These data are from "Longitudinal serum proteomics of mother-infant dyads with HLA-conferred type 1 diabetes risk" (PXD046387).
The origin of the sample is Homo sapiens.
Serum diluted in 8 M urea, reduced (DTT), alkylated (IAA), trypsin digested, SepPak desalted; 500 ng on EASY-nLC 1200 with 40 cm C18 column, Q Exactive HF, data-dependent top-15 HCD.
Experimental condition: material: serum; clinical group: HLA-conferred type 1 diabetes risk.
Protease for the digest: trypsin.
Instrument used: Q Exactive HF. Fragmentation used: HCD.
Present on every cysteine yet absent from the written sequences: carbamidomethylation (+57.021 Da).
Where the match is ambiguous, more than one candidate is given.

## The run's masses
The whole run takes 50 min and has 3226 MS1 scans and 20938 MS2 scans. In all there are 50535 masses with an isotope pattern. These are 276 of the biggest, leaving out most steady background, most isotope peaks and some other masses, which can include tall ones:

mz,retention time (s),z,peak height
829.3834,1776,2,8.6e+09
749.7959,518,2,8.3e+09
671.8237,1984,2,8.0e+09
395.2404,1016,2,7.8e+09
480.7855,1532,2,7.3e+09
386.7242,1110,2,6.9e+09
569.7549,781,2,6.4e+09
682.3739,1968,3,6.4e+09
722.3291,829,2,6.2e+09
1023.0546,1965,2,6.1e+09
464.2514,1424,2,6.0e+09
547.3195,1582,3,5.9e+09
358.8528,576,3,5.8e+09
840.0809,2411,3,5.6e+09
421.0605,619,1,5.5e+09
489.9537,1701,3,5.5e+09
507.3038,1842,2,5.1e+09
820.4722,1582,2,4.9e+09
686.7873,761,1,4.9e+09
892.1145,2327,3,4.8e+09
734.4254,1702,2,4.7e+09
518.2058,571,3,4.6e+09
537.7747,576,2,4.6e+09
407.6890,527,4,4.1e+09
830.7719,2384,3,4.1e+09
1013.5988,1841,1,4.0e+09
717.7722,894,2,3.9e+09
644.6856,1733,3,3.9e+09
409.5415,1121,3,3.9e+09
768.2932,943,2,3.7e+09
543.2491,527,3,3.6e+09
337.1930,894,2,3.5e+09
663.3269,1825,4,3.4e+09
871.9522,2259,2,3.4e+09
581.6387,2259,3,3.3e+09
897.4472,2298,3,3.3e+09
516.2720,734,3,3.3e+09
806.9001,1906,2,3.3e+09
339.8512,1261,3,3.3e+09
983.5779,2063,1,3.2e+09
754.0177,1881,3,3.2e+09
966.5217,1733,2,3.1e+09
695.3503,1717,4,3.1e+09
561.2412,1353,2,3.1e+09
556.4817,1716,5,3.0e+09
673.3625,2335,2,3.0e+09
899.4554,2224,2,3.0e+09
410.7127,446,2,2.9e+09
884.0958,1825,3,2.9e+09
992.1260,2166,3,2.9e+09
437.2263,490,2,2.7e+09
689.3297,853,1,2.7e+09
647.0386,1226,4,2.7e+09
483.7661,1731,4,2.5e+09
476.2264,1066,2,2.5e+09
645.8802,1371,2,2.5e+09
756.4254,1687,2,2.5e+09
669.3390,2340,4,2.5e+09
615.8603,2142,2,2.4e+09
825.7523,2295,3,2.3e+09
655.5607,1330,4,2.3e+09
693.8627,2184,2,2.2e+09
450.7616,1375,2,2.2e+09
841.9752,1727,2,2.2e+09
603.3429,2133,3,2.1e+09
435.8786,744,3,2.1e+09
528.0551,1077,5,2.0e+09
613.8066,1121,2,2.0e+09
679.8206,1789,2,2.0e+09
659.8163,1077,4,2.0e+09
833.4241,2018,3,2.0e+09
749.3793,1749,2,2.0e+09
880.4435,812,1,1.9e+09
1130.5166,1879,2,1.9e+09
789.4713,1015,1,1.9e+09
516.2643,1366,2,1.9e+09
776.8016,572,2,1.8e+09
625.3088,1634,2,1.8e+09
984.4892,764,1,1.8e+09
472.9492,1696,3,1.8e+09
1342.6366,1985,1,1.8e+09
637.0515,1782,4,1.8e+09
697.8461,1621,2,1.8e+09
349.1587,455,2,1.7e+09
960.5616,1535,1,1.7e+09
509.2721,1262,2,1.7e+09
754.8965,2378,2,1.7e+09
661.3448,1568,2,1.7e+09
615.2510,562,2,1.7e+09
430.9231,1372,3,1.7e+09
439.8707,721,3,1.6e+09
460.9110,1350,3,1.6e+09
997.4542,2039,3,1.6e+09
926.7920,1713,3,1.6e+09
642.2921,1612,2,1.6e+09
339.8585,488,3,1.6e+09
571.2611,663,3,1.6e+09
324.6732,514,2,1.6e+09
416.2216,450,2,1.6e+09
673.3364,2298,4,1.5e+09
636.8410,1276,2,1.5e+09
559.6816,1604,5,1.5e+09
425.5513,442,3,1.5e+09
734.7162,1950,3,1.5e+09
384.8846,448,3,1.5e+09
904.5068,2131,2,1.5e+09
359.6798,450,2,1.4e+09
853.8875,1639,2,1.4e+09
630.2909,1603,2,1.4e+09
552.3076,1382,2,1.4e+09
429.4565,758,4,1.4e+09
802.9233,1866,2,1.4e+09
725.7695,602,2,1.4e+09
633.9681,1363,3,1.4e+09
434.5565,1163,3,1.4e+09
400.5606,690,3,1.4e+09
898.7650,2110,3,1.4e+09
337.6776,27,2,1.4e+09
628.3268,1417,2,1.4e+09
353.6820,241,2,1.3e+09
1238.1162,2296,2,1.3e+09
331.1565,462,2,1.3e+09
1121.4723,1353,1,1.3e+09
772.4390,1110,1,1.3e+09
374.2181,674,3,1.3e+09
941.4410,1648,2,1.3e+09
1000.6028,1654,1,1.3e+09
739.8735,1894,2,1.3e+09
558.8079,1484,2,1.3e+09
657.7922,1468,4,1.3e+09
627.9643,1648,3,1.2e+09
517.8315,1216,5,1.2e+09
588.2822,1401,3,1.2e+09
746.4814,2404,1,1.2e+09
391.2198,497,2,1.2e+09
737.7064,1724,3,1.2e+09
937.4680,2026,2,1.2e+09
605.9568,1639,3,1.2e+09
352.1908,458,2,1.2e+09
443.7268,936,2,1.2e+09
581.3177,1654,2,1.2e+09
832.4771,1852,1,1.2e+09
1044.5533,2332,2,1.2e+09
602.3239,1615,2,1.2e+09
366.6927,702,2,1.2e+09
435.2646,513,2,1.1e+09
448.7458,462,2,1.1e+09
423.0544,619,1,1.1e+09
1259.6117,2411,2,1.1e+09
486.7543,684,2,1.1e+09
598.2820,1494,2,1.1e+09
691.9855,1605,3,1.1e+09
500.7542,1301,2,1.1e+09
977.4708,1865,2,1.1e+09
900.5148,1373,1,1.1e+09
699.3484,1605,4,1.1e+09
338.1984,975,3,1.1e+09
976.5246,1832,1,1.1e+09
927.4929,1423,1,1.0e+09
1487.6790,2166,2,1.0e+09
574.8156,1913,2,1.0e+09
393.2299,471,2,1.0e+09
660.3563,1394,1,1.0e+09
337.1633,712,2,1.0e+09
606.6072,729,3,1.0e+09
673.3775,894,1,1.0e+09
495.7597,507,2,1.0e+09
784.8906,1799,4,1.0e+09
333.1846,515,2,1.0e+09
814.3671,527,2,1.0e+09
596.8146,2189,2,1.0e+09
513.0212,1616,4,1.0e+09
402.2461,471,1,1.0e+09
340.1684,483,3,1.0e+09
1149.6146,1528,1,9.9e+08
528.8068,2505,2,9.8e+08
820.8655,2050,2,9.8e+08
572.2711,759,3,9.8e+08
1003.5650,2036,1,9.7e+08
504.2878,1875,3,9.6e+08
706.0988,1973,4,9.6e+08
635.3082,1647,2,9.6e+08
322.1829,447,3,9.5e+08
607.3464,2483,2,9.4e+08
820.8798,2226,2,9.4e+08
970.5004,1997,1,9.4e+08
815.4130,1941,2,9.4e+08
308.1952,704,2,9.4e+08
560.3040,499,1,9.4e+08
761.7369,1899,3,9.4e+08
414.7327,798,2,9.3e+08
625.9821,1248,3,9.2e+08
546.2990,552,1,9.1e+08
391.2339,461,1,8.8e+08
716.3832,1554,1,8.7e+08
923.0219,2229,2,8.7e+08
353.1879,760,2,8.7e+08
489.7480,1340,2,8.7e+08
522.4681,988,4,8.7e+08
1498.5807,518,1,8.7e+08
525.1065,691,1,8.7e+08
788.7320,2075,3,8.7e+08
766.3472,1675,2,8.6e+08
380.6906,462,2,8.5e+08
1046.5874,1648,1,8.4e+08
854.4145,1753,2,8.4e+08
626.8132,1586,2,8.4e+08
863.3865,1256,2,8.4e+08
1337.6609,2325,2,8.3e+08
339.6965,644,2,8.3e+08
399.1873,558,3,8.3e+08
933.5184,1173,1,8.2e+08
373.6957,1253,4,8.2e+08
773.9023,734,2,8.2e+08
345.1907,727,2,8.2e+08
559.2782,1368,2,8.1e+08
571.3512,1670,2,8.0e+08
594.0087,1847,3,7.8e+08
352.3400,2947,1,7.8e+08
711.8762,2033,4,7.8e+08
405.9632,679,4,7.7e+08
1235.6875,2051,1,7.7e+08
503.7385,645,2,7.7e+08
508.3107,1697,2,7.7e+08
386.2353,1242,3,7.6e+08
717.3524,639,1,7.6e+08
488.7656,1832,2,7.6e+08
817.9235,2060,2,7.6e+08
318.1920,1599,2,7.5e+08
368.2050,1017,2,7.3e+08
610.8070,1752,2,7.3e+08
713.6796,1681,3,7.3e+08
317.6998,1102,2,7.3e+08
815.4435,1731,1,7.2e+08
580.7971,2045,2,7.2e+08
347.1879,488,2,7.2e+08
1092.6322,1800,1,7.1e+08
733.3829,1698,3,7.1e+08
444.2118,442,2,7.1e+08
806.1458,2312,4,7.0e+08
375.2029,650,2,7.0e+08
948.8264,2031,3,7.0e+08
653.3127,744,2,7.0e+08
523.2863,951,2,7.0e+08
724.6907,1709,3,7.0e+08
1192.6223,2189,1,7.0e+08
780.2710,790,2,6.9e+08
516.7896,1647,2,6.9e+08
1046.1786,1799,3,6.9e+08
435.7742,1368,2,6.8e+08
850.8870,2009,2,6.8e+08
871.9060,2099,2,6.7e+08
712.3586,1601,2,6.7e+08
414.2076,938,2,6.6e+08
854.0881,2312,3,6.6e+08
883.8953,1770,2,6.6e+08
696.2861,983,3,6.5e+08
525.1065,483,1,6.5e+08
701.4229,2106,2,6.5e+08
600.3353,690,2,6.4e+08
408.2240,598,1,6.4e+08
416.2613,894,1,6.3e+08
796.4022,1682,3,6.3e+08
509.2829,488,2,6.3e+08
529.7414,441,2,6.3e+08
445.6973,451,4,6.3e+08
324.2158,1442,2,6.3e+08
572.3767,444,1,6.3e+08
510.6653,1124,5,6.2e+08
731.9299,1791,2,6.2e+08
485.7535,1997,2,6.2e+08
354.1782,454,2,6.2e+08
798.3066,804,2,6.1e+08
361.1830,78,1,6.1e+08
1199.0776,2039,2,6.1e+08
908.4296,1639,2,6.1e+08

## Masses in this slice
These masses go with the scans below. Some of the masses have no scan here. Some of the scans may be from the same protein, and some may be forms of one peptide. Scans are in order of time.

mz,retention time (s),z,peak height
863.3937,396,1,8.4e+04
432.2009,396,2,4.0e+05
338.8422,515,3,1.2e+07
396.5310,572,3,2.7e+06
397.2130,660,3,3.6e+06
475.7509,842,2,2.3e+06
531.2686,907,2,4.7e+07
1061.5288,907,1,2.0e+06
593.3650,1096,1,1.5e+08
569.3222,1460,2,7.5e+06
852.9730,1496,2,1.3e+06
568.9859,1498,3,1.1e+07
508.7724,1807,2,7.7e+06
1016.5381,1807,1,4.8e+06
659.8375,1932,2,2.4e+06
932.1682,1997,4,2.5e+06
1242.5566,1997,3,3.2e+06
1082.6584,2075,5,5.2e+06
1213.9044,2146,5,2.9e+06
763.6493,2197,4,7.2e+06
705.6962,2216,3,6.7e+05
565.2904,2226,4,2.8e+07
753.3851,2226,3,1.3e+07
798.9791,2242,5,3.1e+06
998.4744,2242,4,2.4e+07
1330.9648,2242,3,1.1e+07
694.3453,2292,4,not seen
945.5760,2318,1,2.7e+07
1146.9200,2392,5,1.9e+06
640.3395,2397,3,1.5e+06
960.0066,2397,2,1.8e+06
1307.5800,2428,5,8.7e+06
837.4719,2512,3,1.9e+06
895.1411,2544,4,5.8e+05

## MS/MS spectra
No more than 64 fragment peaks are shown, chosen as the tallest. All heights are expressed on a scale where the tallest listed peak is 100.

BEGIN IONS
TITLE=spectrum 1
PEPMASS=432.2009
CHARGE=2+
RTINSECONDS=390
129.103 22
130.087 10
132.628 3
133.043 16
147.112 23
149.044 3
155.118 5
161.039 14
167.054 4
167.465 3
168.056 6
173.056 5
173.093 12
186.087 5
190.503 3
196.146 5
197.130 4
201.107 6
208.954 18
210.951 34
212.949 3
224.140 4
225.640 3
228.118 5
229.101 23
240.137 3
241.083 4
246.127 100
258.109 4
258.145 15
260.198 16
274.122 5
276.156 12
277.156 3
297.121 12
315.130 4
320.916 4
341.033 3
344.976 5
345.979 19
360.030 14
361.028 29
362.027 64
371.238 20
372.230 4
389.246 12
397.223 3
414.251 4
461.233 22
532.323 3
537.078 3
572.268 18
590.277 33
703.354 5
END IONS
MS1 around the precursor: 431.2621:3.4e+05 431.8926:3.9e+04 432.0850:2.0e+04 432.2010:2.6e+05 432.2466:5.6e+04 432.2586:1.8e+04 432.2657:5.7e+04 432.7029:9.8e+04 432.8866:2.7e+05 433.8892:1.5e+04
Fragment matches:
ion	m/z
y1-H2O	129.103
y1-NH3	130.087
a1	133.043
y1	147.112
a2	246.127
y2-H2O	258.145
b2	274.122
y2	276.156
internal EGQ-H2O	297.121
internal EGQ	315.130
y4	461.233
y5-H2O	572.268
y5	590.277
y6	703.354
ID: CIEGQEK
Certainty: 99%

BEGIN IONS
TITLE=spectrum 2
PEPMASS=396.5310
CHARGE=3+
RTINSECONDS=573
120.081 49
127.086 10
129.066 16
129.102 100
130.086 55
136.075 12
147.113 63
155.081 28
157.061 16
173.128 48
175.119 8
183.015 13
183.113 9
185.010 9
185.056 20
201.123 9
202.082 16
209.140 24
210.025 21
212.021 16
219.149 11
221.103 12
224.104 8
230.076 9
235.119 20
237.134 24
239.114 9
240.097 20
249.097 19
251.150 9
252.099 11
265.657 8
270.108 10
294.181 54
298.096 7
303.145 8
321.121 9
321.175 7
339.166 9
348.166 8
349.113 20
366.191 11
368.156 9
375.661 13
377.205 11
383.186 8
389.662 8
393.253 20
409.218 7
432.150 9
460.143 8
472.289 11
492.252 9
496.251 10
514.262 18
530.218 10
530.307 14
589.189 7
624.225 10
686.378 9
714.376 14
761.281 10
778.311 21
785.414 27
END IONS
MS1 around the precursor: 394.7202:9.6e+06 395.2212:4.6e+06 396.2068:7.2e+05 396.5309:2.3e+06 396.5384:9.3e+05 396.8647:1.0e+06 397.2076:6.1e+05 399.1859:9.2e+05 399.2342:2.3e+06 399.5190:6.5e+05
Fragment matches:
ion	m/z
imm. F	120.081
y1-H2O	129.102
y1-NH3	130.086
y1	147.113
y4++	265.657
b2-NH3	270.108
y2	294.181
y5-NH3++	321.175
b6-NH3++	389.662
y3	393.253
b4	530.218
y4	530.307
b6-NH3	778.311
ID: (carb)-KDNEQHVFK
Certainty: 70%
Not ruled out: K(carb)DNEQHVFK - 15%
Same sequence; the site is what is uncertain.

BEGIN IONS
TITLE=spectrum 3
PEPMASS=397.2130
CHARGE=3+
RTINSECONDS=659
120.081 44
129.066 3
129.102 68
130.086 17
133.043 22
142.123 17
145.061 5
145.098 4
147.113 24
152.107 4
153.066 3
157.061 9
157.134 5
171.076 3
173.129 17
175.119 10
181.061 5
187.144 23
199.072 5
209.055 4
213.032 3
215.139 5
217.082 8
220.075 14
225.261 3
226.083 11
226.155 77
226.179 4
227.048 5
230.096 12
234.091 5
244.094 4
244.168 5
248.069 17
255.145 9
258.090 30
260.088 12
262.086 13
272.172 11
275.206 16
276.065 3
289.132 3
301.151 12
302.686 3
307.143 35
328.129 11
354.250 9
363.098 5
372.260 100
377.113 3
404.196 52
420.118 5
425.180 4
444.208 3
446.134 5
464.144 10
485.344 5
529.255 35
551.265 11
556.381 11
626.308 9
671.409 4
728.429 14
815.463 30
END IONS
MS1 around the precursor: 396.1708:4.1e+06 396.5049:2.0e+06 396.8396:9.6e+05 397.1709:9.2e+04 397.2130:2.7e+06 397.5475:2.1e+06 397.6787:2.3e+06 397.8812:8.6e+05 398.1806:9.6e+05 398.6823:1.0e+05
Fragment matches:
ion	m/z
y1-H2O	129.102
y1-NH3	130.086
imm. C(cam)	133.043
y1	147.113
a2	187.144
b2	215.139
internal GDA	244.094
internal SGD	260.088
y2	275.206
y3-H2O	354.250
y3	372.260
internal CSGD	420.118
y4	485.344
y5	556.381
y6	671.409
y7	728.429
y8	815.463
ID: ITCSGDALPKK
Certainty: 99%
Another precursor seems to contribute: SCDTPPPCPR (3+), giving y1 175.119, b2 248.069, y2 272.172, b3 363.098, b4 464.144, y4 529.255, y5 626.308

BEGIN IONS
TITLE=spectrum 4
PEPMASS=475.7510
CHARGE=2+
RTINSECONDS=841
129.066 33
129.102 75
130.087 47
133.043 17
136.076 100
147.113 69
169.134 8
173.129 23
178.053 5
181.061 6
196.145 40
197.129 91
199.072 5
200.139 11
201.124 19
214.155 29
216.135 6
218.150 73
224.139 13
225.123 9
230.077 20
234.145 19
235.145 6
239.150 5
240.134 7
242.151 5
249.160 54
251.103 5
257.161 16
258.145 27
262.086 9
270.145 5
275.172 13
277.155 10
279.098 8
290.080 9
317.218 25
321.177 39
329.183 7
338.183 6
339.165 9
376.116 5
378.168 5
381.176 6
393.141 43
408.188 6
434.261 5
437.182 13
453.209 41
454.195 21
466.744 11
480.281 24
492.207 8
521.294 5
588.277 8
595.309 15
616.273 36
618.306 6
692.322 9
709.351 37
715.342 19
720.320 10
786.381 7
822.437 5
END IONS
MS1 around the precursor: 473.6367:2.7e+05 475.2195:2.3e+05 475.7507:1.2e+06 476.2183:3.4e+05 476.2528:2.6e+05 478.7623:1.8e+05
Fragment matches:
ion	m/z
y1-H2O	129.102
y1-NH3	130.087
imm. Y	136.076
y1	147.113
y2-H2O	200.139
y2-NH3	201.124
a2	214.155
y2	218.150
b2-H2O	224.139
b2-NH3	225.123
internal ND	230.077
b2	242.151
internal DY-CO	251.103
internal DY	279.098
y3	317.218
b3-H2O	338.183
b3-NH3	339.165
internal DYV	378.168
internal NDY	393.141
b4-H2O	453.209
b4-NH3	454.195
precursor-H2O++	466.744
y4	480.281
internal NDYV	492.207
y5	595.309
b5-H2O	616.273
y6-NH3	692.322
y6	709.351
b6-H2O	715.342
b7-H2O	786.381
y7	822.437
ID: QINDYVAK
Certainty: 99%

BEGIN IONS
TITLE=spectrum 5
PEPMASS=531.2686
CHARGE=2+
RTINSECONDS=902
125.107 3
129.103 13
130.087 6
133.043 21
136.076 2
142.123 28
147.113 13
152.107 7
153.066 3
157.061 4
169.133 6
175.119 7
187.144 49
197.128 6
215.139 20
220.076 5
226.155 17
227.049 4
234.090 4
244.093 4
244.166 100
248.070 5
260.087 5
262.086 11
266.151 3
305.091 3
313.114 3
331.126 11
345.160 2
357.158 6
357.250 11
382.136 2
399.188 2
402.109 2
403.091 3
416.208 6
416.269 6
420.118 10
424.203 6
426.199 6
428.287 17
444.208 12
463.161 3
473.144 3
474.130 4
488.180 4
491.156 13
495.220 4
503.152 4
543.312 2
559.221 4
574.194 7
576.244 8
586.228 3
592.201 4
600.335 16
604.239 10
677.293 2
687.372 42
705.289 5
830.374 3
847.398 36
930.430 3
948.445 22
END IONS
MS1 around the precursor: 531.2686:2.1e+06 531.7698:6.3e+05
Compared with scan 3, the neutral mass is about 128.09 Da lighter. The peaks in common include that scan's b2 and y1. Moved by the same mass: scan 3's y3 to 244.166 (y2 here), y4 to 357.250 (y3 here), y5 to 428.287 (y4 here), y6 to 543.312 (y5 here), y7 to 600.335 (y6 here).
Fragment matches:
ion	m/z
y1-H2O	129.103
y1-NH3	130.087
imm. C(cam)	133.043
y1	147.113
a2	187.144
b2-H2O	197.128
b2	215.139
internal CS-CO	220.076
y2-H2O	226.155
internal TC-CO	234.090
internal GDA	244.093
y2	244.166
internal CS	248.070
internal SGD	260.087
internal TC	262.086
internal CSG	305.091
internal SGDA	331.126
b3-H2O	357.158
y3	357.250
internal CSGD	420.118
y8++	424.203
y4	428.287
y5	543.312
y6	600.335
a7	677.293
y7	687.372
b7	705.289
y8-NH3	830.374
y8	847.398
y9-H2O	930.430
y9	948.445
ID: ITCSGDALPK
Certainty: 99%

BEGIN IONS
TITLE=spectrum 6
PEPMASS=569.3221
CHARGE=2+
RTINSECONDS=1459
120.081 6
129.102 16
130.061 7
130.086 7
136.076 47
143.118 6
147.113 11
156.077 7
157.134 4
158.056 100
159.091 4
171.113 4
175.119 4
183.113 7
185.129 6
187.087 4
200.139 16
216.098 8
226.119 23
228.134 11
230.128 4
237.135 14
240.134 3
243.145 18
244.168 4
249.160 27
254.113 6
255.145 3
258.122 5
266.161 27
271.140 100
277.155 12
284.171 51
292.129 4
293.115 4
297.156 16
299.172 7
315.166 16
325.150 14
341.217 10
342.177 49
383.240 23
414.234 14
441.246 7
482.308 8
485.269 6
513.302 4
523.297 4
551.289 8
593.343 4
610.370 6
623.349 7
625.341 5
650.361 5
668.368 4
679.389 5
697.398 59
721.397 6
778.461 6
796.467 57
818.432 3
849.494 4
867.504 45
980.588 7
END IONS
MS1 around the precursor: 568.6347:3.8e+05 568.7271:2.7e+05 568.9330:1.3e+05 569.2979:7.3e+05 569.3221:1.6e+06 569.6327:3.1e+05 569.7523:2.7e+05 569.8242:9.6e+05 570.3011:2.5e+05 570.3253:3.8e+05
Fragment matches:
ion	m/z
y1-H2O	129.102
a1	130.061
y1-NH3	130.086
internal AV-CO	143.118
y1	147.113
internal LA-CO	157.134
b1	158.056
internal AV	171.113
internal LA	185.129
internal QV-CO	200.139
internal SQ	216.098
internal QV	228.134
internal VH	237.135
a2	243.145
b2-NH3	254.113
y2-H2O	266.161
b2	271.140
y2	284.171
internal VSQ-H2O	297.156
internal VSQ	315.166
b3-NH3	325.150
b3	342.177
y3	383.240
internal VSQV	414.234
b4	441.246
y4	482.308
y5-NH3	593.343
y5	610.370
y6-H2O	679.389
y6	697.398
y7-H2O	778.461
y7	796.467
y8-H2O	849.494
y8	867.504
y9	980.588
ID: (carb)-NLAVSQVVHK
Certainty: 85%

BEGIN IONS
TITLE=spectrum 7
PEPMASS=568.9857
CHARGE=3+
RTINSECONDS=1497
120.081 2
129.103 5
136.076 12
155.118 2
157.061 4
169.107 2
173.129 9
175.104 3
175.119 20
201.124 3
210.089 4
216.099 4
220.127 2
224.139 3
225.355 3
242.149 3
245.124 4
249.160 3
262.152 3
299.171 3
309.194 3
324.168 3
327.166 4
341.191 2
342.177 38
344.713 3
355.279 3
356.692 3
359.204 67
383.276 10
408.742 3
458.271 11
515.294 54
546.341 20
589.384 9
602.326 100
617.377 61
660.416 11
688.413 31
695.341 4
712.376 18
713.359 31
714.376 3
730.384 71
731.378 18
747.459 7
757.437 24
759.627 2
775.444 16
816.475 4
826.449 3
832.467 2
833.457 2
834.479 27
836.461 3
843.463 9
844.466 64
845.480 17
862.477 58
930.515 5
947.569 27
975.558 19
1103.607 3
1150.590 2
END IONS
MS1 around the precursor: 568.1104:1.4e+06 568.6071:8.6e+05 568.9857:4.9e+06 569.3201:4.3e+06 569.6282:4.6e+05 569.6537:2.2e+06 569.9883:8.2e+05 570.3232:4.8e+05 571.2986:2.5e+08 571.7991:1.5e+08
Fragment matches:
ion	m/z
imm. Y	136.076
internal SL-CO	173.129
y1	175.119
internal SL	201.124
internal QS	216.099
internal LQ	242.149
y2-NH3	245.124
y2	262.152
b5++	309.194
y3-H2O	341.191
y3-NH3	342.177
b6++	344.713
a3	355.279
y7-H2O++	356.692
y3	359.204
b3	383.276
y4	458.271
y5	515.294
b4	546.341
a5	589.384
y6	602.326
b5	617.377
a6	660.416
b6	688.413
y7-H2O	712.376
y7-NH3	713.359
y7	730.384
b7-H2O	757.437
b7	775.444
y8-NH3	826.449
a8	834.479
y8	843.463
b8-H2O	844.466
b8	862.477
a9	947.569
b9	975.558
b10	1103.607
ID: RLIYAASSLQSGVPSR
Certainty: 99%

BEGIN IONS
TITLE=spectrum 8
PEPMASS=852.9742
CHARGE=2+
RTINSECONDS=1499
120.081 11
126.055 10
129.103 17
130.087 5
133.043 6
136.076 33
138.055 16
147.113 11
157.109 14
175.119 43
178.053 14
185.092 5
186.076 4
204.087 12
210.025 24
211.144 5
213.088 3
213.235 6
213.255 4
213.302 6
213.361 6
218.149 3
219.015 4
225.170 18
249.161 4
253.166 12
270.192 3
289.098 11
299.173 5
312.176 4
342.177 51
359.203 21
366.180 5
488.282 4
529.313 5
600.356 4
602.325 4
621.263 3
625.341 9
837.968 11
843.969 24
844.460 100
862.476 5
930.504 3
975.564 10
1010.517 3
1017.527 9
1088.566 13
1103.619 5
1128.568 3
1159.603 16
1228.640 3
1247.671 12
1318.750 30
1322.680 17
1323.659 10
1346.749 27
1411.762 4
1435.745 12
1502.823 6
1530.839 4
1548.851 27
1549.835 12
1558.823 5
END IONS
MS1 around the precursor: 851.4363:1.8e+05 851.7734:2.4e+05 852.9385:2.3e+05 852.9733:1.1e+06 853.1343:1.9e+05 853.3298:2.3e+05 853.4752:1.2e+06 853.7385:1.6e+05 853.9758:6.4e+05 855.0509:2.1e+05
Same neutral mass as scan 7, in a different charge state and at about the same time. Recurring here: that scan's b8, b9, b10, y1, y3 and y6.
Fragment matches:
ion	m/z
imm. Y	136.076
y1-H2O	157.109
y1	175.119
internal PS	185.092
b2-NH3	253.166
b2	270.192
y3-NH3	342.177
y3	359.203
b9++	488.282
b4-NH3	529.313
b5-NH3	600.356
y6	602.325
precursor-H2O++	843.969
precursor-NH3++	844.460
b8	862.476
y9	930.504
b9	975.564
y10	1017.527
y11	1088.566
b10	1103.619
y12	1159.603
b12	1247.671
a13	1318.750
y13	1322.680
b13	1346.749
y14	1435.745
a15	1502.823
b15	1530.839
y15	1548.851
ID: RLIYAASSLQSGVPSR
Certainty: 99%

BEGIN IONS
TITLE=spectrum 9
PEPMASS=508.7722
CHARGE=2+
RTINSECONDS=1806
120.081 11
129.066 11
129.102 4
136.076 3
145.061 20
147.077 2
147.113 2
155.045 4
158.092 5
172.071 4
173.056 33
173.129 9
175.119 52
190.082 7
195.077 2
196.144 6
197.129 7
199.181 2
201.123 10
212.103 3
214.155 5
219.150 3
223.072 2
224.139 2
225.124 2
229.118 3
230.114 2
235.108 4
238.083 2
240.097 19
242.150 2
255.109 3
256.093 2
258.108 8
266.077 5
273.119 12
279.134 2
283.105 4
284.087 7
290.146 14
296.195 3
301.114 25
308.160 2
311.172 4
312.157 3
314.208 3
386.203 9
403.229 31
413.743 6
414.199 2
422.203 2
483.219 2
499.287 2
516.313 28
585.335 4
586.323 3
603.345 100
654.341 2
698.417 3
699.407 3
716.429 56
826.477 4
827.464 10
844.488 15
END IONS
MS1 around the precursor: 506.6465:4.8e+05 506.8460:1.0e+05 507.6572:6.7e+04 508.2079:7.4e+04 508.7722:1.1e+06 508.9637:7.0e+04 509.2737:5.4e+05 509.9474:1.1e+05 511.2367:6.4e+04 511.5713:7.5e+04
Fragment matches:
ion	m/z
a1	145.061
y1-NH3	158.092
b1	173.056
internal LS-CO	173.129
y1	175.119
internal LS	201.123
internal QL-CO	214.155
internal LD	229.118
internal QL	242.150
a2	273.119
b2-H2O	283.105
b2-NH3	284.087
y2	290.146
internal LSL-H2O	296.195
b2	301.114
internal LSL	314.208
a3	386.203
y3	403.229
y7-H2O++	413.743
b3	414.199
b4-H2O	483.219
y4-NH3	499.287
y4	516.313
y5-H2O	585.335
y5-NH3	586.323
y5	603.345
y6-H2O	698.417
y6-NH3	699.407
y6	716.429
y7-H2O	826.477
y7-NH3	827.464
y7	844.488
ID: (carb)-EQLSLLDR
Certainty: 90%

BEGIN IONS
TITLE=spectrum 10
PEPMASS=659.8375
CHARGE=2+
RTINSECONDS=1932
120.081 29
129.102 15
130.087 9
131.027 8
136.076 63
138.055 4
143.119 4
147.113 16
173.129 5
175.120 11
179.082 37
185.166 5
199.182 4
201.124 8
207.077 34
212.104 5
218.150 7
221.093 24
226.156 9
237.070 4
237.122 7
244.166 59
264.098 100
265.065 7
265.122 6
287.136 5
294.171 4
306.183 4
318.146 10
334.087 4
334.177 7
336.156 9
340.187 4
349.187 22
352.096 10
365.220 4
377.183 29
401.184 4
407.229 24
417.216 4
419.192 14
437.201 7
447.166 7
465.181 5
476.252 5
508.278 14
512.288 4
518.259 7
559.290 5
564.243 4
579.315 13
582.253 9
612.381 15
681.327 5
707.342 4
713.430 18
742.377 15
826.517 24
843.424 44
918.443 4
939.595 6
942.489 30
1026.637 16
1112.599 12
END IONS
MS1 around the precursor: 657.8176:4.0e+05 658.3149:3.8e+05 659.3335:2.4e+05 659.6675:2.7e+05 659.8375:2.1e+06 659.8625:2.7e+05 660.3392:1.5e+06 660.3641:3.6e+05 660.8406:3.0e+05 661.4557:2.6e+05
Fragment matches:
ion	m/z
y1-H2O	129.102
y1-NH3	130.087
imm. Y	136.076
y1	147.113
internal VT-CO	173.129
a1	179.082
internal VT	201.124
b1	207.077
y2-H2O	226.156
y2	244.166
b2	264.098
internal TYA-H2O	318.146
internal TYA	336.156
a3	349.187
b3	377.183
y3	407.229
internal TYAT	437.201
b4	476.252
y4	508.278
b5-H2O	559.290
y5	579.315
y6	742.377
y7	843.424
y8	942.489
y10	1112.599
ID: (carb)-YGLVTYATYPK
Certainty: 85%

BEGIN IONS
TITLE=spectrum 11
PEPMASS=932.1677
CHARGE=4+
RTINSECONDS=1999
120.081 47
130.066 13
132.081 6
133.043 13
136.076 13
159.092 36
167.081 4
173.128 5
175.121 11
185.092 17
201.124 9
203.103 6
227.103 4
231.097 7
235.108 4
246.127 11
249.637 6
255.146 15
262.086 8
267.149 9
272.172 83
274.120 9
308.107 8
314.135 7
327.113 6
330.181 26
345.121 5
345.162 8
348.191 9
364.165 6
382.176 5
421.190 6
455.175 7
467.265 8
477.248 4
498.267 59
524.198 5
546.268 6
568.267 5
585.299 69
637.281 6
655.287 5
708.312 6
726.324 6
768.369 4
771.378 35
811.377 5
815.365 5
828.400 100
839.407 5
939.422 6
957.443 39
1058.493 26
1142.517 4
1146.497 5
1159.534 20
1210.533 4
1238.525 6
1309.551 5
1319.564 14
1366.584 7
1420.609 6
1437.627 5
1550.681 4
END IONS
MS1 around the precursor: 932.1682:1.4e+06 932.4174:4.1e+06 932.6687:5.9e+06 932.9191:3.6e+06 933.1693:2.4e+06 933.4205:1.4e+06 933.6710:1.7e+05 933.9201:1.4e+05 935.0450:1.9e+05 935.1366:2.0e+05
Fragment matches:
ion	m/z
imm. F	120.081
imm. C(cam)	133.043
imm. Y	136.076
imm. W	159.092
internal SP-H2O	167.081
a2	173.128
y1	175.121
internal SP	185.092
b2	201.124
internal TT	203.103
internal PE	227.103
internal TE	231.097
internal SF	235.108
internal CL-CO	246.127
y4++	249.637
y2-NH3	255.146
internal TC	262.086
y2	272.172
internal CL	274.120
internal FC	308.107
internal SPE	314.135
b3-H2O	330.181
b3	348.191
internal SFF-H2O	364.165
internal SFF	382.176
internal FCL	421.190
internal FFC	455.175
b4-H2O	477.248
y4	498.267
y5-NH3	568.267
y5	585.299
b5-H2O	637.281
b5	655.287
b6	768.369
y6	771.378
y7-NH3	811.377
y7	828.400
b7	839.407
y8-H2O	939.422
y8	957.443
y9	1058.493
b10-H2O	1142.517
y10	1159.534
y11	1319.564
y12	1420.609
ID: LSFFCLAGYTTESGRQEEQTTCTTEGWSPEPR
Certainty: 99%

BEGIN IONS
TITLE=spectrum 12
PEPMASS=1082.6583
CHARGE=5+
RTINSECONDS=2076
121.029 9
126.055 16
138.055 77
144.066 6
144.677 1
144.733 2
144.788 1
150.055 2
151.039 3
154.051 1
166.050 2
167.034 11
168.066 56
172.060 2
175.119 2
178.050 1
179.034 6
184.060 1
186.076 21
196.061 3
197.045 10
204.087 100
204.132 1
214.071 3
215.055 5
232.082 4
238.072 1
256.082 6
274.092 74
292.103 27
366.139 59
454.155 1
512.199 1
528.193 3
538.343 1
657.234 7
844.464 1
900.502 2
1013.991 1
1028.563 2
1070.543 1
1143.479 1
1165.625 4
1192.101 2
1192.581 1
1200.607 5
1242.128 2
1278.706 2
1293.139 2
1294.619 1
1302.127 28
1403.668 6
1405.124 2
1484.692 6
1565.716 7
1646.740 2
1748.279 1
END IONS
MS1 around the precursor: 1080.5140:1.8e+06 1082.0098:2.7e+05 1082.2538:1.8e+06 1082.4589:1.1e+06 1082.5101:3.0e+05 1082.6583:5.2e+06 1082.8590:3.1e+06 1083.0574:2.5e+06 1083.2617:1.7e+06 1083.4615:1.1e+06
Fragment matches:
ion	m/z
ox HexNAc fragment	138.055
ox HexNAc fragment	144.066
ox HexNAc-2H2O	168.066
y1	175.119
ox HexNAc-H2O	186.076
ox HexNAc	204.087
ox NeuAc-H2O	274.092
ox NeuAc	292.103
ox HexHexNAc	366.139
ox HexHexNAcFuc	512.199
ox Hex2HexNAc	528.193
y4	538.343
ox HexHexNAcNeuAc	657.234
y7	900.502
y8	1028.563
y9	1165.625
Y0++	1200.607
y10	1278.706
Y1++	1302.127
Y2++	1403.668
Y3++	1484.692
Y4++	1565.716
Y5++	1646.740
ID: FN(HexNAc5Hex6Fuc1NeuAc3)LTETSEAEIHQSFQHLLR at M+2
Certainty: 90%

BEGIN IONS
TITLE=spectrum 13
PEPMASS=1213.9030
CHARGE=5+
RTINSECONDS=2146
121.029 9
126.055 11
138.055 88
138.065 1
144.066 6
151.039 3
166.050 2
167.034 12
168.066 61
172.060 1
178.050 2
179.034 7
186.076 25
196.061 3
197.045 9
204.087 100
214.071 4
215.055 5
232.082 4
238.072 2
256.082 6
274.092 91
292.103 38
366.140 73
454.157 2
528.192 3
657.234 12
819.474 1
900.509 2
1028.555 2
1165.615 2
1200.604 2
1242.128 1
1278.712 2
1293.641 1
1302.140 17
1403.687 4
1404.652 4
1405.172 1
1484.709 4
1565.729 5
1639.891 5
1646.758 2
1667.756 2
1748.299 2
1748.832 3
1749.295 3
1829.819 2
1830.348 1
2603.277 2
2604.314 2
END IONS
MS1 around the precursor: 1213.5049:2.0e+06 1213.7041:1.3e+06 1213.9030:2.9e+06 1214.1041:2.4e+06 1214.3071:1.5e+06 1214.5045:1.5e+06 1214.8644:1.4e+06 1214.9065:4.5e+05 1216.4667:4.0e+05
Fragment matches:
ion	m/z
ox HexNAc fragment	138.055
ox HexNAc fragment	144.066
ox HexNAc-2H2O	168.066
ox HexNAc-H2O	186.076
ox HexNAc	204.087
ox NeuAc-H2O	274.092
ox NeuAc	292.103
ox HexHexNAc	366.140
ox Hex2HexNAc	528.192
ox HexHexNAcNeuAc	657.234
y7	900.509
y8	1028.555
y9	1165.615
Y0++	1200.604
y10	1278.712
Y1++	1302.140
Y2++	1403.687
Y3++	1484.709
Y4++	1565.729
Y5++	1646.758
Y1	2603.277
ID: FNLTETSEAEIHQSFQHLLR with an N-glycan of about 3664 Da, composition not settled, taking the precursor as the M+1 isotope peak
Certainty: 90%

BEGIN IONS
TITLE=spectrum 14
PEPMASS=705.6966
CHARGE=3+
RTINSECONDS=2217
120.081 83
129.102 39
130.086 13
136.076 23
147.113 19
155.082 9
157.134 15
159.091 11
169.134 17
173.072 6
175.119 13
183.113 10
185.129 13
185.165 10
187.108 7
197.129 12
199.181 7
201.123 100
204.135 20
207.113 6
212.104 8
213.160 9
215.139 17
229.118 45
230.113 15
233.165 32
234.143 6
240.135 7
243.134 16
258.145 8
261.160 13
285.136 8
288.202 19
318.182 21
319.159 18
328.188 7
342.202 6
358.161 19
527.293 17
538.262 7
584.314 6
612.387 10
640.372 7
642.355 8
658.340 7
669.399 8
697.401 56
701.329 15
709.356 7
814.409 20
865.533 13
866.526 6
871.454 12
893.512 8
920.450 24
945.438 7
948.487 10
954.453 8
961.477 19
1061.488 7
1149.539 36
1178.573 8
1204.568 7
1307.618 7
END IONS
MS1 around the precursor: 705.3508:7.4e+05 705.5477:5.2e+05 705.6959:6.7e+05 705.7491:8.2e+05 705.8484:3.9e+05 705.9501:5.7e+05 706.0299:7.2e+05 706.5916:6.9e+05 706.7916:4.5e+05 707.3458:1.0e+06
Fragment matches:
ion	m/z
imm. F	120.081
y1-H2O	129.102
y1-NH3	130.086
imm. Y	136.076
y1	147.113
y2-NH3	187.108
a2	201.123
y2	204.135
b2	229.118
y3	319.159
internal EVV	328.188
internal IEV	342.202
b3	358.161
y6	709.356
y14-NH3++	814.409
y8	920.450
y10	1204.568
ID: DLEIEVVLFHPNYNIN(deam)GK
Certainty: 85%
Not ruled out: DLEIEVVLFHPNYN(deam)INGK - 5%
Same sequence; the site is what is uncertain.

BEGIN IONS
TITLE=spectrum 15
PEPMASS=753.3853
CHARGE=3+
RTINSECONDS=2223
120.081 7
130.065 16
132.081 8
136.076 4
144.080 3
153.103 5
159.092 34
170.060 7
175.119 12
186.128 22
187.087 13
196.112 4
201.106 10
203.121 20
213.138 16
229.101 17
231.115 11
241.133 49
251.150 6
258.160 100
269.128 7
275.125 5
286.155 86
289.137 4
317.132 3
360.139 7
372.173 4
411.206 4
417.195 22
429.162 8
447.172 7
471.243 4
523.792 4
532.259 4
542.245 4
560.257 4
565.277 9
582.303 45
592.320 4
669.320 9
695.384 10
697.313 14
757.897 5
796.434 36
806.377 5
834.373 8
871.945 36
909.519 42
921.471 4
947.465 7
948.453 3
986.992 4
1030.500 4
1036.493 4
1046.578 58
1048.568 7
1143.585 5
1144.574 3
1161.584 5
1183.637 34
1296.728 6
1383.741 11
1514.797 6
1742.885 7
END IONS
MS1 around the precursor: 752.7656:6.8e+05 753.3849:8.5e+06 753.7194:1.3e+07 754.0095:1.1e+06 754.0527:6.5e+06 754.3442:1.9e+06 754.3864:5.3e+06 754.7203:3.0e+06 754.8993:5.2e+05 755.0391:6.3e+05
Fragment matches:
ion	m/z
imm. F	120.081
imm. Y	136.076
imm. W	159.092
y1	175.119
internal PM-CO	201.106
internal VM-CO	203.121
internal PM	229.101
internal VM	231.115
internal LH	251.150
a2	258.160
internal HH	275.125
b2	286.155
internal PMM	360.139
b3	417.195
internal PMMS	447.172
y8++	523.792
internal PMMSL	560.257
y4-NH3	565.277
y4	582.303
y9++	592.320
y5	695.384
internal PMMSLH	697.313
y12++	757.897
y6	796.434
y14++	871.945
y7	909.519
y16++	986.992
y8	1046.578
y9	1183.637
y10	1296.728
y11	1383.741
y12	1514.797
y14	1742.885
ID: WVMVPMMSLHHLTIPYFR
Certainty: 99%

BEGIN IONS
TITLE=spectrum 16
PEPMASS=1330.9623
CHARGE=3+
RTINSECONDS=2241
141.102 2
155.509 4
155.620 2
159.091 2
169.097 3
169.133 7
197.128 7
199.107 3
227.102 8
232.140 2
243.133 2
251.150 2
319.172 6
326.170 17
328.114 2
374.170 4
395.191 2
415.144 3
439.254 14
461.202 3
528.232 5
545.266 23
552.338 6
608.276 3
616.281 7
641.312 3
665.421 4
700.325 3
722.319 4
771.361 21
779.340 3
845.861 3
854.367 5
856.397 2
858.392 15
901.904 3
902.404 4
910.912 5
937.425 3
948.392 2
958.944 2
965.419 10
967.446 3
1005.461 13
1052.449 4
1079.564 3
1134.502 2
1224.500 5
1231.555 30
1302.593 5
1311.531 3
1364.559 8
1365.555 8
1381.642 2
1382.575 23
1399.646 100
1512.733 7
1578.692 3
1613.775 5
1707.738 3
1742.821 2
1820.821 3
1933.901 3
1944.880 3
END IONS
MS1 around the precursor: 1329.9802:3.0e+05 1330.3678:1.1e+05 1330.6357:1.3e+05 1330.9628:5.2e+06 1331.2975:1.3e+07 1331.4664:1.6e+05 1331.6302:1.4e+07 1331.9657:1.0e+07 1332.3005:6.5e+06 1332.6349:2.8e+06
Fragment matches:
ion	m/z
internal AP-CO	141.102
imm. W	159.091
internal AP	169.097
internal PV-CO	169.133
internal PV	197.128
internal PE-CO	199.107
internal PE	227.102
y2	232.140
internal EL	243.133
b2	251.150
y3	319.172
internal PVE	326.170
internal PEF	374.170
internal PAPE	395.191
internal PVEL	439.254
internal PEFS	461.202
y5	545.266
internal PVELI	552.338
b5	608.276
y11++	616.281
internal PVELIL	665.421
y13++	700.325
b6	722.319
y7	771.361
b7	779.340
b16-NH3++	845.861
b16++	854.367
y8	858.392
b17-H2O++	901.904
b17-NH3++	902.404
b17++	910.912
a8	937.425
b8-NH3	948.392
b18-NH3++	958.944
b8	965.419
b18++	967.446
y9	1005.461
b9	1052.449
y10	1134.502
b11	1224.500
y11	1231.555
y12	1302.593
b12	1311.531
b13-H2O	1364.559
b13-H2O M+1	1365.555
y13-H2O	1381.642
b13	1382.575
y13	1399.646
y14	1512.733
b15	1578.692
y15	1613.775
b16	1707.738
y16	1742.821
b17	1820.821
b18	1933.901
y18	1944.880
ID: LHDNQNGWSGDSAPVELILSDETLPAPEFSPEPESGR
Certainty: 99%

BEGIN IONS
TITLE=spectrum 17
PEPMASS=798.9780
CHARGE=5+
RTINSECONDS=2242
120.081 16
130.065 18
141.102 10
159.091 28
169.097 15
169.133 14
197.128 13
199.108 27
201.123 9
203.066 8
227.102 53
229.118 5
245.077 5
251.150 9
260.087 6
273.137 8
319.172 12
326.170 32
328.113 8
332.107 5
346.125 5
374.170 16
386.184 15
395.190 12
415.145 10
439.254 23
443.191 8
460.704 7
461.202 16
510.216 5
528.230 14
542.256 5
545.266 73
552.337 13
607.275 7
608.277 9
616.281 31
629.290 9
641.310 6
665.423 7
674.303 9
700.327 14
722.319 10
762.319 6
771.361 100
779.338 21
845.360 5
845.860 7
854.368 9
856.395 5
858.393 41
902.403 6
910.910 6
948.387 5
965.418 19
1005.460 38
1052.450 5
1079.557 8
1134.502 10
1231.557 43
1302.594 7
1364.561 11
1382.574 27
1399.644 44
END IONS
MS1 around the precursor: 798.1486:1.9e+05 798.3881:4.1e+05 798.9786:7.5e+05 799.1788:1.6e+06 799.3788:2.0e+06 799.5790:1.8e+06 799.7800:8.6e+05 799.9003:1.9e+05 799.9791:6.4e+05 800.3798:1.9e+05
Same neutral mass as scan 16, in a different charge state and at about the same time. Shared peaks include that scan's y8, y9, y10, y11, y11++, y12, y13 and y13++.
Fragment matches:
ion	m/z
imm. F	120.081
internal AP-CO	141.102
imm. W	159.091
internal AP	169.097
internal PV-CO	169.133
internal PV	197.128
internal PE-CO	199.108
internal LS	201.123
internal DS	203.066
internal PE	227.102
internal VE	229.118
internal DE	245.077
b2	251.150
internal SGD	260.087
y5++	273.137
y3	319.172
internal PVE	326.170
internal DET-H2O	328.113
internal SDE	332.107
internal DET	346.125
internal PEF	374.170
y7++	386.184
internal PAPE	395.190
internal PVEL	439.254
internal PEFS	461.202
internal PAPEF	542.256
y5	545.266
internal PVELI	552.337
y11-H2O++	607.275
b5	608.277
y11++	616.281
internal PAPEFS	629.290
internal PVELIL	665.423
y6	674.303
y13++	700.327
b6	722.319
b7-NH3	762.319
y7	771.361
b7	779.338
b16-H2O++	845.360
b16-NH3++	845.860
b16++	854.368
y8	858.393
b17-NH3++	902.403
b17++	910.910
b8-NH3	948.387
b8	965.418
y9	1005.460
b9	1052.450
y10	1134.502
y11	1231.557
y12	1302.594
b13-H2O	1364.561
b13	1382.574
y13	1399.644
ID: LHDNQNGWSGDSAPVELILSDETLPAPEFSPEPESGR
Certainty: 99%

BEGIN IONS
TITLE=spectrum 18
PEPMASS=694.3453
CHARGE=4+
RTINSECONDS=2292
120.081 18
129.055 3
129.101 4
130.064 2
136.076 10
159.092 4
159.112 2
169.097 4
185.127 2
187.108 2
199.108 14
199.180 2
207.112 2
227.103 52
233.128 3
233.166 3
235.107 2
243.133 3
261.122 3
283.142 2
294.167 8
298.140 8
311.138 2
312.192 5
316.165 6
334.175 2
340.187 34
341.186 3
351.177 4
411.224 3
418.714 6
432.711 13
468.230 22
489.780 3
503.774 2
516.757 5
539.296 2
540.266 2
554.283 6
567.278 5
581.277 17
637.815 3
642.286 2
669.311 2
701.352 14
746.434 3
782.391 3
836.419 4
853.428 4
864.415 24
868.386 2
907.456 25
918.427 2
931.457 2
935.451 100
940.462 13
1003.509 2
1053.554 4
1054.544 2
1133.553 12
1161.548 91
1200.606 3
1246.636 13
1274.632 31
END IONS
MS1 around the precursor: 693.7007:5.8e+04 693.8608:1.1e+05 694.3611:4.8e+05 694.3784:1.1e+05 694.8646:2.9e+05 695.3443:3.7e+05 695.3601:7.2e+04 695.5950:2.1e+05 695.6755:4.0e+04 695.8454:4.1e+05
Fragment matches: none
ID: no confident match

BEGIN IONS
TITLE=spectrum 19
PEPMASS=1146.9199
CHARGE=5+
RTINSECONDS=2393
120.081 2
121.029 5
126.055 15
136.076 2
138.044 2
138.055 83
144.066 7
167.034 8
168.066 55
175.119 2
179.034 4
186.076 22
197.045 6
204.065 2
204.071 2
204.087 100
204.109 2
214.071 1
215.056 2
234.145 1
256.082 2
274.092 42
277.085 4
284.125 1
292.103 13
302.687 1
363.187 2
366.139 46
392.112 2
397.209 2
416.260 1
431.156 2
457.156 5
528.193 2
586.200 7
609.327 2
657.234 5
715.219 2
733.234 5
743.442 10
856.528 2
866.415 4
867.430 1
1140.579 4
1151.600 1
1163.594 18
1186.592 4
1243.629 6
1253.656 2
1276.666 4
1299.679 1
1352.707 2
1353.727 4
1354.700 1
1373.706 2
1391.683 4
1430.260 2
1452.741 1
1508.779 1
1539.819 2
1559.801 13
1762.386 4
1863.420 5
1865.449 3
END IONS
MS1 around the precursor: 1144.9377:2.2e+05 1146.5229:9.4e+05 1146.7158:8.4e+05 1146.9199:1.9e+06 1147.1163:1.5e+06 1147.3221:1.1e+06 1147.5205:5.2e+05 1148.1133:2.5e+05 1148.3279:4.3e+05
Fragment matches: none
ID: no reliable match

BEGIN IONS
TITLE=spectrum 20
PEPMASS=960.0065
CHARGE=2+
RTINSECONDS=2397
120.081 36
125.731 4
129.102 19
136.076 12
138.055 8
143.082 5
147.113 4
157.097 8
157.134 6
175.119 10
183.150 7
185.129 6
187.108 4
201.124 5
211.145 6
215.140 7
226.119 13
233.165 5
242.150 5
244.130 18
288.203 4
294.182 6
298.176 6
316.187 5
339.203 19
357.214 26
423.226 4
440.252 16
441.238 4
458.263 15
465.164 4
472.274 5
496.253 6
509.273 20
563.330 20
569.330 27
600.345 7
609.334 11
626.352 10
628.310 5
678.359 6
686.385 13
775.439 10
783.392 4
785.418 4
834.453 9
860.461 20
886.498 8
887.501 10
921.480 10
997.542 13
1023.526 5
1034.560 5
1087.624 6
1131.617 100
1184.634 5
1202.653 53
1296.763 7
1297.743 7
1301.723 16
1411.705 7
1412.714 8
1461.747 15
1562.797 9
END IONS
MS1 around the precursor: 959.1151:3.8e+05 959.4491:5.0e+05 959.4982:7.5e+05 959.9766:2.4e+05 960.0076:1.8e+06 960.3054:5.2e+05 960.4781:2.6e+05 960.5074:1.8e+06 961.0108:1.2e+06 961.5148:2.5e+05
Fragment matches:
ion	m/z
imm. F	120.081
internal GV-CO	129.102
b1	143.082
internal GV	157.097
y1	175.119
internal PL-CO	183.150
internal LS	201.124
internal PL	211.145
internal TL	215.140
b2-H2O	226.119
internal QL	242.150
b2	244.130
y2	288.203
internal PLS	298.176
internal TLT	316.187
b3-H2O	339.203
b3	357.214
b4-H2O	440.252
b4	458.263
y9-NH3++	509.273
y4	563.330
y5	678.359
y7	834.453
y8	921.480
y9	1034.560
y10	1131.617
y11-H2O	1184.634
y11	1202.653
y12	1301.723
y13	1461.747
y14	1562.797
ID: (carb)-VTLTCVAPLSGVDFQLR
Certainty: 85%

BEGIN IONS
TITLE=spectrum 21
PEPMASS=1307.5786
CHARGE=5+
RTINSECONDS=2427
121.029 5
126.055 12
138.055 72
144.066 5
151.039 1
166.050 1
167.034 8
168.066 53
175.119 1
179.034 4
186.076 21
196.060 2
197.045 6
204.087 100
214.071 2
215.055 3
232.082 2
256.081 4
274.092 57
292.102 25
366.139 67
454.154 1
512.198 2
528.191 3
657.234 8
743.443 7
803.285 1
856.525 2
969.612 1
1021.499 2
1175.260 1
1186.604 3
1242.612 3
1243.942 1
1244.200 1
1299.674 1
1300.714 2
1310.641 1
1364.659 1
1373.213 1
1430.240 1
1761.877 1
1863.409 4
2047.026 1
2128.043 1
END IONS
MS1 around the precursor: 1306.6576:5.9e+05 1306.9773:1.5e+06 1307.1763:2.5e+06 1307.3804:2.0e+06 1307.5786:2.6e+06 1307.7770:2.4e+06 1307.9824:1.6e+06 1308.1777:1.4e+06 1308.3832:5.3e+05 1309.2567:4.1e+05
Fragment matches:
ion	m/z
ox HexNAc fragment	138.055
ox HexNAc fragment	144.066
ox HexNAc-2H2O	168.066
y1	175.119
ox HexNAc-H2O	186.076
ox HexNAc	204.087
ox HexHexNAc	366.139
ox HexHexNAcFuc	512.198
ox Hex2HexNAc	528.191
y6	743.443
y7	856.525
y8	969.612
b10-NH3	1021.499
y20++	1186.604
Y1+++	1242.612
y22++	1299.674
y11	1300.714
y23++	1373.213
Y0++	1761.877
Y1++	1863.409
ID: YTGNASALFILPDQDKMEEVEAMLLPETLKR carrying about 3010 Da of N-glycan of unsettled composition, taking the precursor as the M+1 isotope peak
Certainty: 90%

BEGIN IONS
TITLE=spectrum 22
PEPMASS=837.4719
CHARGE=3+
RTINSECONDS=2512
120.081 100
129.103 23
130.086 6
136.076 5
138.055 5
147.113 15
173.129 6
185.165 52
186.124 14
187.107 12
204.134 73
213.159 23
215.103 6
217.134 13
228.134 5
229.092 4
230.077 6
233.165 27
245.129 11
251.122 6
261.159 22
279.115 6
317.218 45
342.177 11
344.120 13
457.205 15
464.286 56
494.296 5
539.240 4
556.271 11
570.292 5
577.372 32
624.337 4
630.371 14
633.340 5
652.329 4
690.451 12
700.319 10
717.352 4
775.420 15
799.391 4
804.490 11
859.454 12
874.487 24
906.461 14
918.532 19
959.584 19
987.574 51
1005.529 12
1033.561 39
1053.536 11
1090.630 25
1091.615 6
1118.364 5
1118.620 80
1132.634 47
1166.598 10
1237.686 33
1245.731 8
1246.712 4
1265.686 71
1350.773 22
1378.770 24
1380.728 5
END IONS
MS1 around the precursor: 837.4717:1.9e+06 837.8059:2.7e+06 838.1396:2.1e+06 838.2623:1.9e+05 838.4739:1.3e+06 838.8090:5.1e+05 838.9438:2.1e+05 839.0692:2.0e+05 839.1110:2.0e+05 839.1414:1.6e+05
Fragment matches:
ion	m/z
imm. F	120.081
y1-H2O	129.103
y1-NH3	130.086
y1	147.113
a2	185.165
y2-H2O	186.124
y2-NH3	187.107
y2	204.134
b2	213.159
internal VD	215.103
internal PF-CO	217.134
internal NI	228.134
internal NN	229.092
internal DN	230.077
internal FL-CO	233.165
internal PF	245.129
internal MF-CO	251.122
internal FL	261.159
internal MF	279.115
y3	317.218
internal NNI	342.177
internal DNN	344.120
internal DNNI	457.205
y4	464.286
b8++	494.296
y5	577.372
b10-H2O++	624.337
b5	630.371
b10++	633.340
y6	690.451
y7	804.490
b7	874.487
y8	918.532
a8	959.584
b8	987.574
y9	1033.561
b9	1118.620
y10	1132.634
a10	1237.686
y11	1245.731
b10	1265.686
a11	1350.773
b11	1378.770
ID: LVFNRPFLMFIVDNNILFLGK
Certainty: 99%

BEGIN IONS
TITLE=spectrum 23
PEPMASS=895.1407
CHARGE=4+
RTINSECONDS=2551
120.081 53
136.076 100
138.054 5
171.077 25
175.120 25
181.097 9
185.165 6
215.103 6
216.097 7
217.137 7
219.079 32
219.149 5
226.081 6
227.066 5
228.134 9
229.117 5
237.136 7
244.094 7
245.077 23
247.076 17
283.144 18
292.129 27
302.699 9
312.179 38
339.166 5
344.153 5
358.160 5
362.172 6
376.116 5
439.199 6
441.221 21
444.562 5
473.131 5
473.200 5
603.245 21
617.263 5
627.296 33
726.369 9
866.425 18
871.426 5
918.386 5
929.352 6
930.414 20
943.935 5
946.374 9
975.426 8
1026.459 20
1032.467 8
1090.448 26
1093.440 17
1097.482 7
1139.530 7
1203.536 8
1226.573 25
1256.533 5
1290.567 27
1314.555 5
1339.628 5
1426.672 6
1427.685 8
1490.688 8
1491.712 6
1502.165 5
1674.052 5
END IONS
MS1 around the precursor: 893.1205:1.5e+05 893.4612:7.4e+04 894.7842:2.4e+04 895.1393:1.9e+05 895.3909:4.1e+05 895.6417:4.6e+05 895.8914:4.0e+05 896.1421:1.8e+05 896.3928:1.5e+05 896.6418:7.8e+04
Fragment matches:
ion	m/z
imm. F	120.081
imm. Y	136.076
y1	175.120
internal DV	215.103
internal SQ	216.097
a2	219.079
internal EN-H2O	226.081
internal ED-H2O	227.066
internal NL	228.134
internal ID	229.117
internal EN	244.094
internal ED	245.077
b2	247.076
internal YQ	292.129
y2	312.179
internal LED	358.160
internal DVF	362.172
b3	376.116
internal FYQ	439.199
y3	441.221
b4-NH3	473.131
b5	603.245
y4	627.296
y5	726.369
y7-CH4SO	866.425
a8	918.386
b8-NH3	929.352
y7	930.414
b8	946.374
y16++	975.426
y8-CH4SO	1026.459
y8	1090.448
b9	1093.440
y18++	1097.482
y9	1203.536
y10-CH4SO	1226.573
b10	1256.533
y10	1290.567
y12	1490.688
ID: DMENLEDVFYQMIDESQSLSLCGM(ox)VWEHR
Certainty: 99%

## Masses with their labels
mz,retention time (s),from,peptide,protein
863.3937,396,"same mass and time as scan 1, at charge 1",CIEGQEK,F13B
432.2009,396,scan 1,CIEGQEK,F13B
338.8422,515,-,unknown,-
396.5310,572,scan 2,(carb)-KDNEQHVFK (site uncertain),CFB
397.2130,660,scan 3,ITCSGDALPKK,IGLV3-10
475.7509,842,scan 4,QINDYVAK,SERPINA5
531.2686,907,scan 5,ITCSGDALPK,IGLV3-10 (or a close relative)
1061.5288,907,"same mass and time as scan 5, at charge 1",ITCSGDALPK,IGLV3-10 (or a close relative)
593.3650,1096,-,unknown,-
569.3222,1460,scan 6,(carb)-NLAVSQVVHK,SERPINA3
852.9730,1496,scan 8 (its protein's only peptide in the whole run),RLIYAASSLQSGVPSR,IGKV1-17 (rests on one peptide)
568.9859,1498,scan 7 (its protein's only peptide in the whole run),RLIYAASSLQSGVPSR,IGKV1-17 (rests on one peptide)
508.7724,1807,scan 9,(carb)-EQLSLLDR,SERPINA3
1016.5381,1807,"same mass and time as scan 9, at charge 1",(carb)-EQLSLLDR,SERPINA3
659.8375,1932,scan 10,(carb)-YGLVTYATYPK,CFB
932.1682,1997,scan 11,LSFFCLAGYTTESGRQEEQTTCTTEGWSPEPR,F13B
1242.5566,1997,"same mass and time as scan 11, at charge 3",LSFFCLAGYTTESGRQEEQTTCTTEGWSPEPR,F13B
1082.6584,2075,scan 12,FN(HexNAc5Hex6Fuc1NeuAc3)LTETSEAEIHQSFQHLLR at M+2,SERPINA3
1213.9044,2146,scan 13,"FNLTETSEAEIHQSFQHLLR, glycosylated (about 3664 Da of glycan, composition uncertain), taking the precursor as the M+1 isotope peak",SERPINA3
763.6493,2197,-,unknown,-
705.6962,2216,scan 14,DLEIEVVLFHPNYNIN(deam)GK (site uncertain),CFB
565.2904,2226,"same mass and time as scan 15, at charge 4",WVMVPMMSLHHLTIPYFR,SERPINA3
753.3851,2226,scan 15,WVMVPMMSLHHLTIPYFR,SERPINA3
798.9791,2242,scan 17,LHDNQNGWSGDSAPVELILSDETLPAPEFSPEPESGR,A1BG
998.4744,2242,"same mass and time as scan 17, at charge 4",LHDNQNGWSGDSAPVELILSDETLPAPEFSPEPESGR,A1BG
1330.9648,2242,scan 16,LHDNQNGWSGDSAPVELILSDETLPAPEFSPEPESGR,A1BG
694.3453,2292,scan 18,unknown,-
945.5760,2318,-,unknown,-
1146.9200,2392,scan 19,unknown,-
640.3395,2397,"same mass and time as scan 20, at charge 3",(carb)-VTLTCVAPLSGVDFQLR,A1BG
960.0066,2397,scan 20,(carb)-VTLTCVAPLSGVDFQLR,A1BG
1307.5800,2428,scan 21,"YTGNASALFILPDQDKMEEVEAMLLPETLKR with an N-glycan of about 3010 Da, composition not settled, taking the precursor as the M+1 isotope peak",SERPINA3
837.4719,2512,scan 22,LVFNRPFLMFIVDNNILFLGK,SERPINA5
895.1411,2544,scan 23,DMENLEDVFYQMIDESQSLSLCGM(ox)VWEHR,CFB

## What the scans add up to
- Scans 1 and 11: 2 peptides of Coagulation factor XIII B chain (F13B, P05160). These scans cover residues 55-86 and 327-333 of its 661 residues.
- Scans 2, 10, 14 and 23: 4 peptides of Complement factor B (CFB, P00751). These scans cover residues 309-319, 446-454, 457-485 and 547-564 of its 764 residues.
- Scans 3 and 5: 2 peptides of Immunoglobulin lambda variable 3-10 (IGLV3-10, A0A075B6K4). These scans cover residues 39-49 of its 115 residues. 1 of the peptides could also come from a close relative.
- Scans 4 and 22: 2 peptides of Plasma serine protease inhibitor (SERPINA5, P05154). These scans cover residues 171-178 and 382-402 of its 406 residues.
- Scans 6, 9, 12, 13, 15 and 21: 5 peptides of Alpha-1-antichymotrypsin (SERPINA3, P01011). These scans cover residues 105-124, 145-152, 238-255, 268-298 and 351-360 of its 423 residues.
- Scans 16, 17 and 20: 2 peptides of Alpha-1B-glycoprotein (A1BG, P04217). These scans cover residues 228-244 and 283-319 of its 495 residues.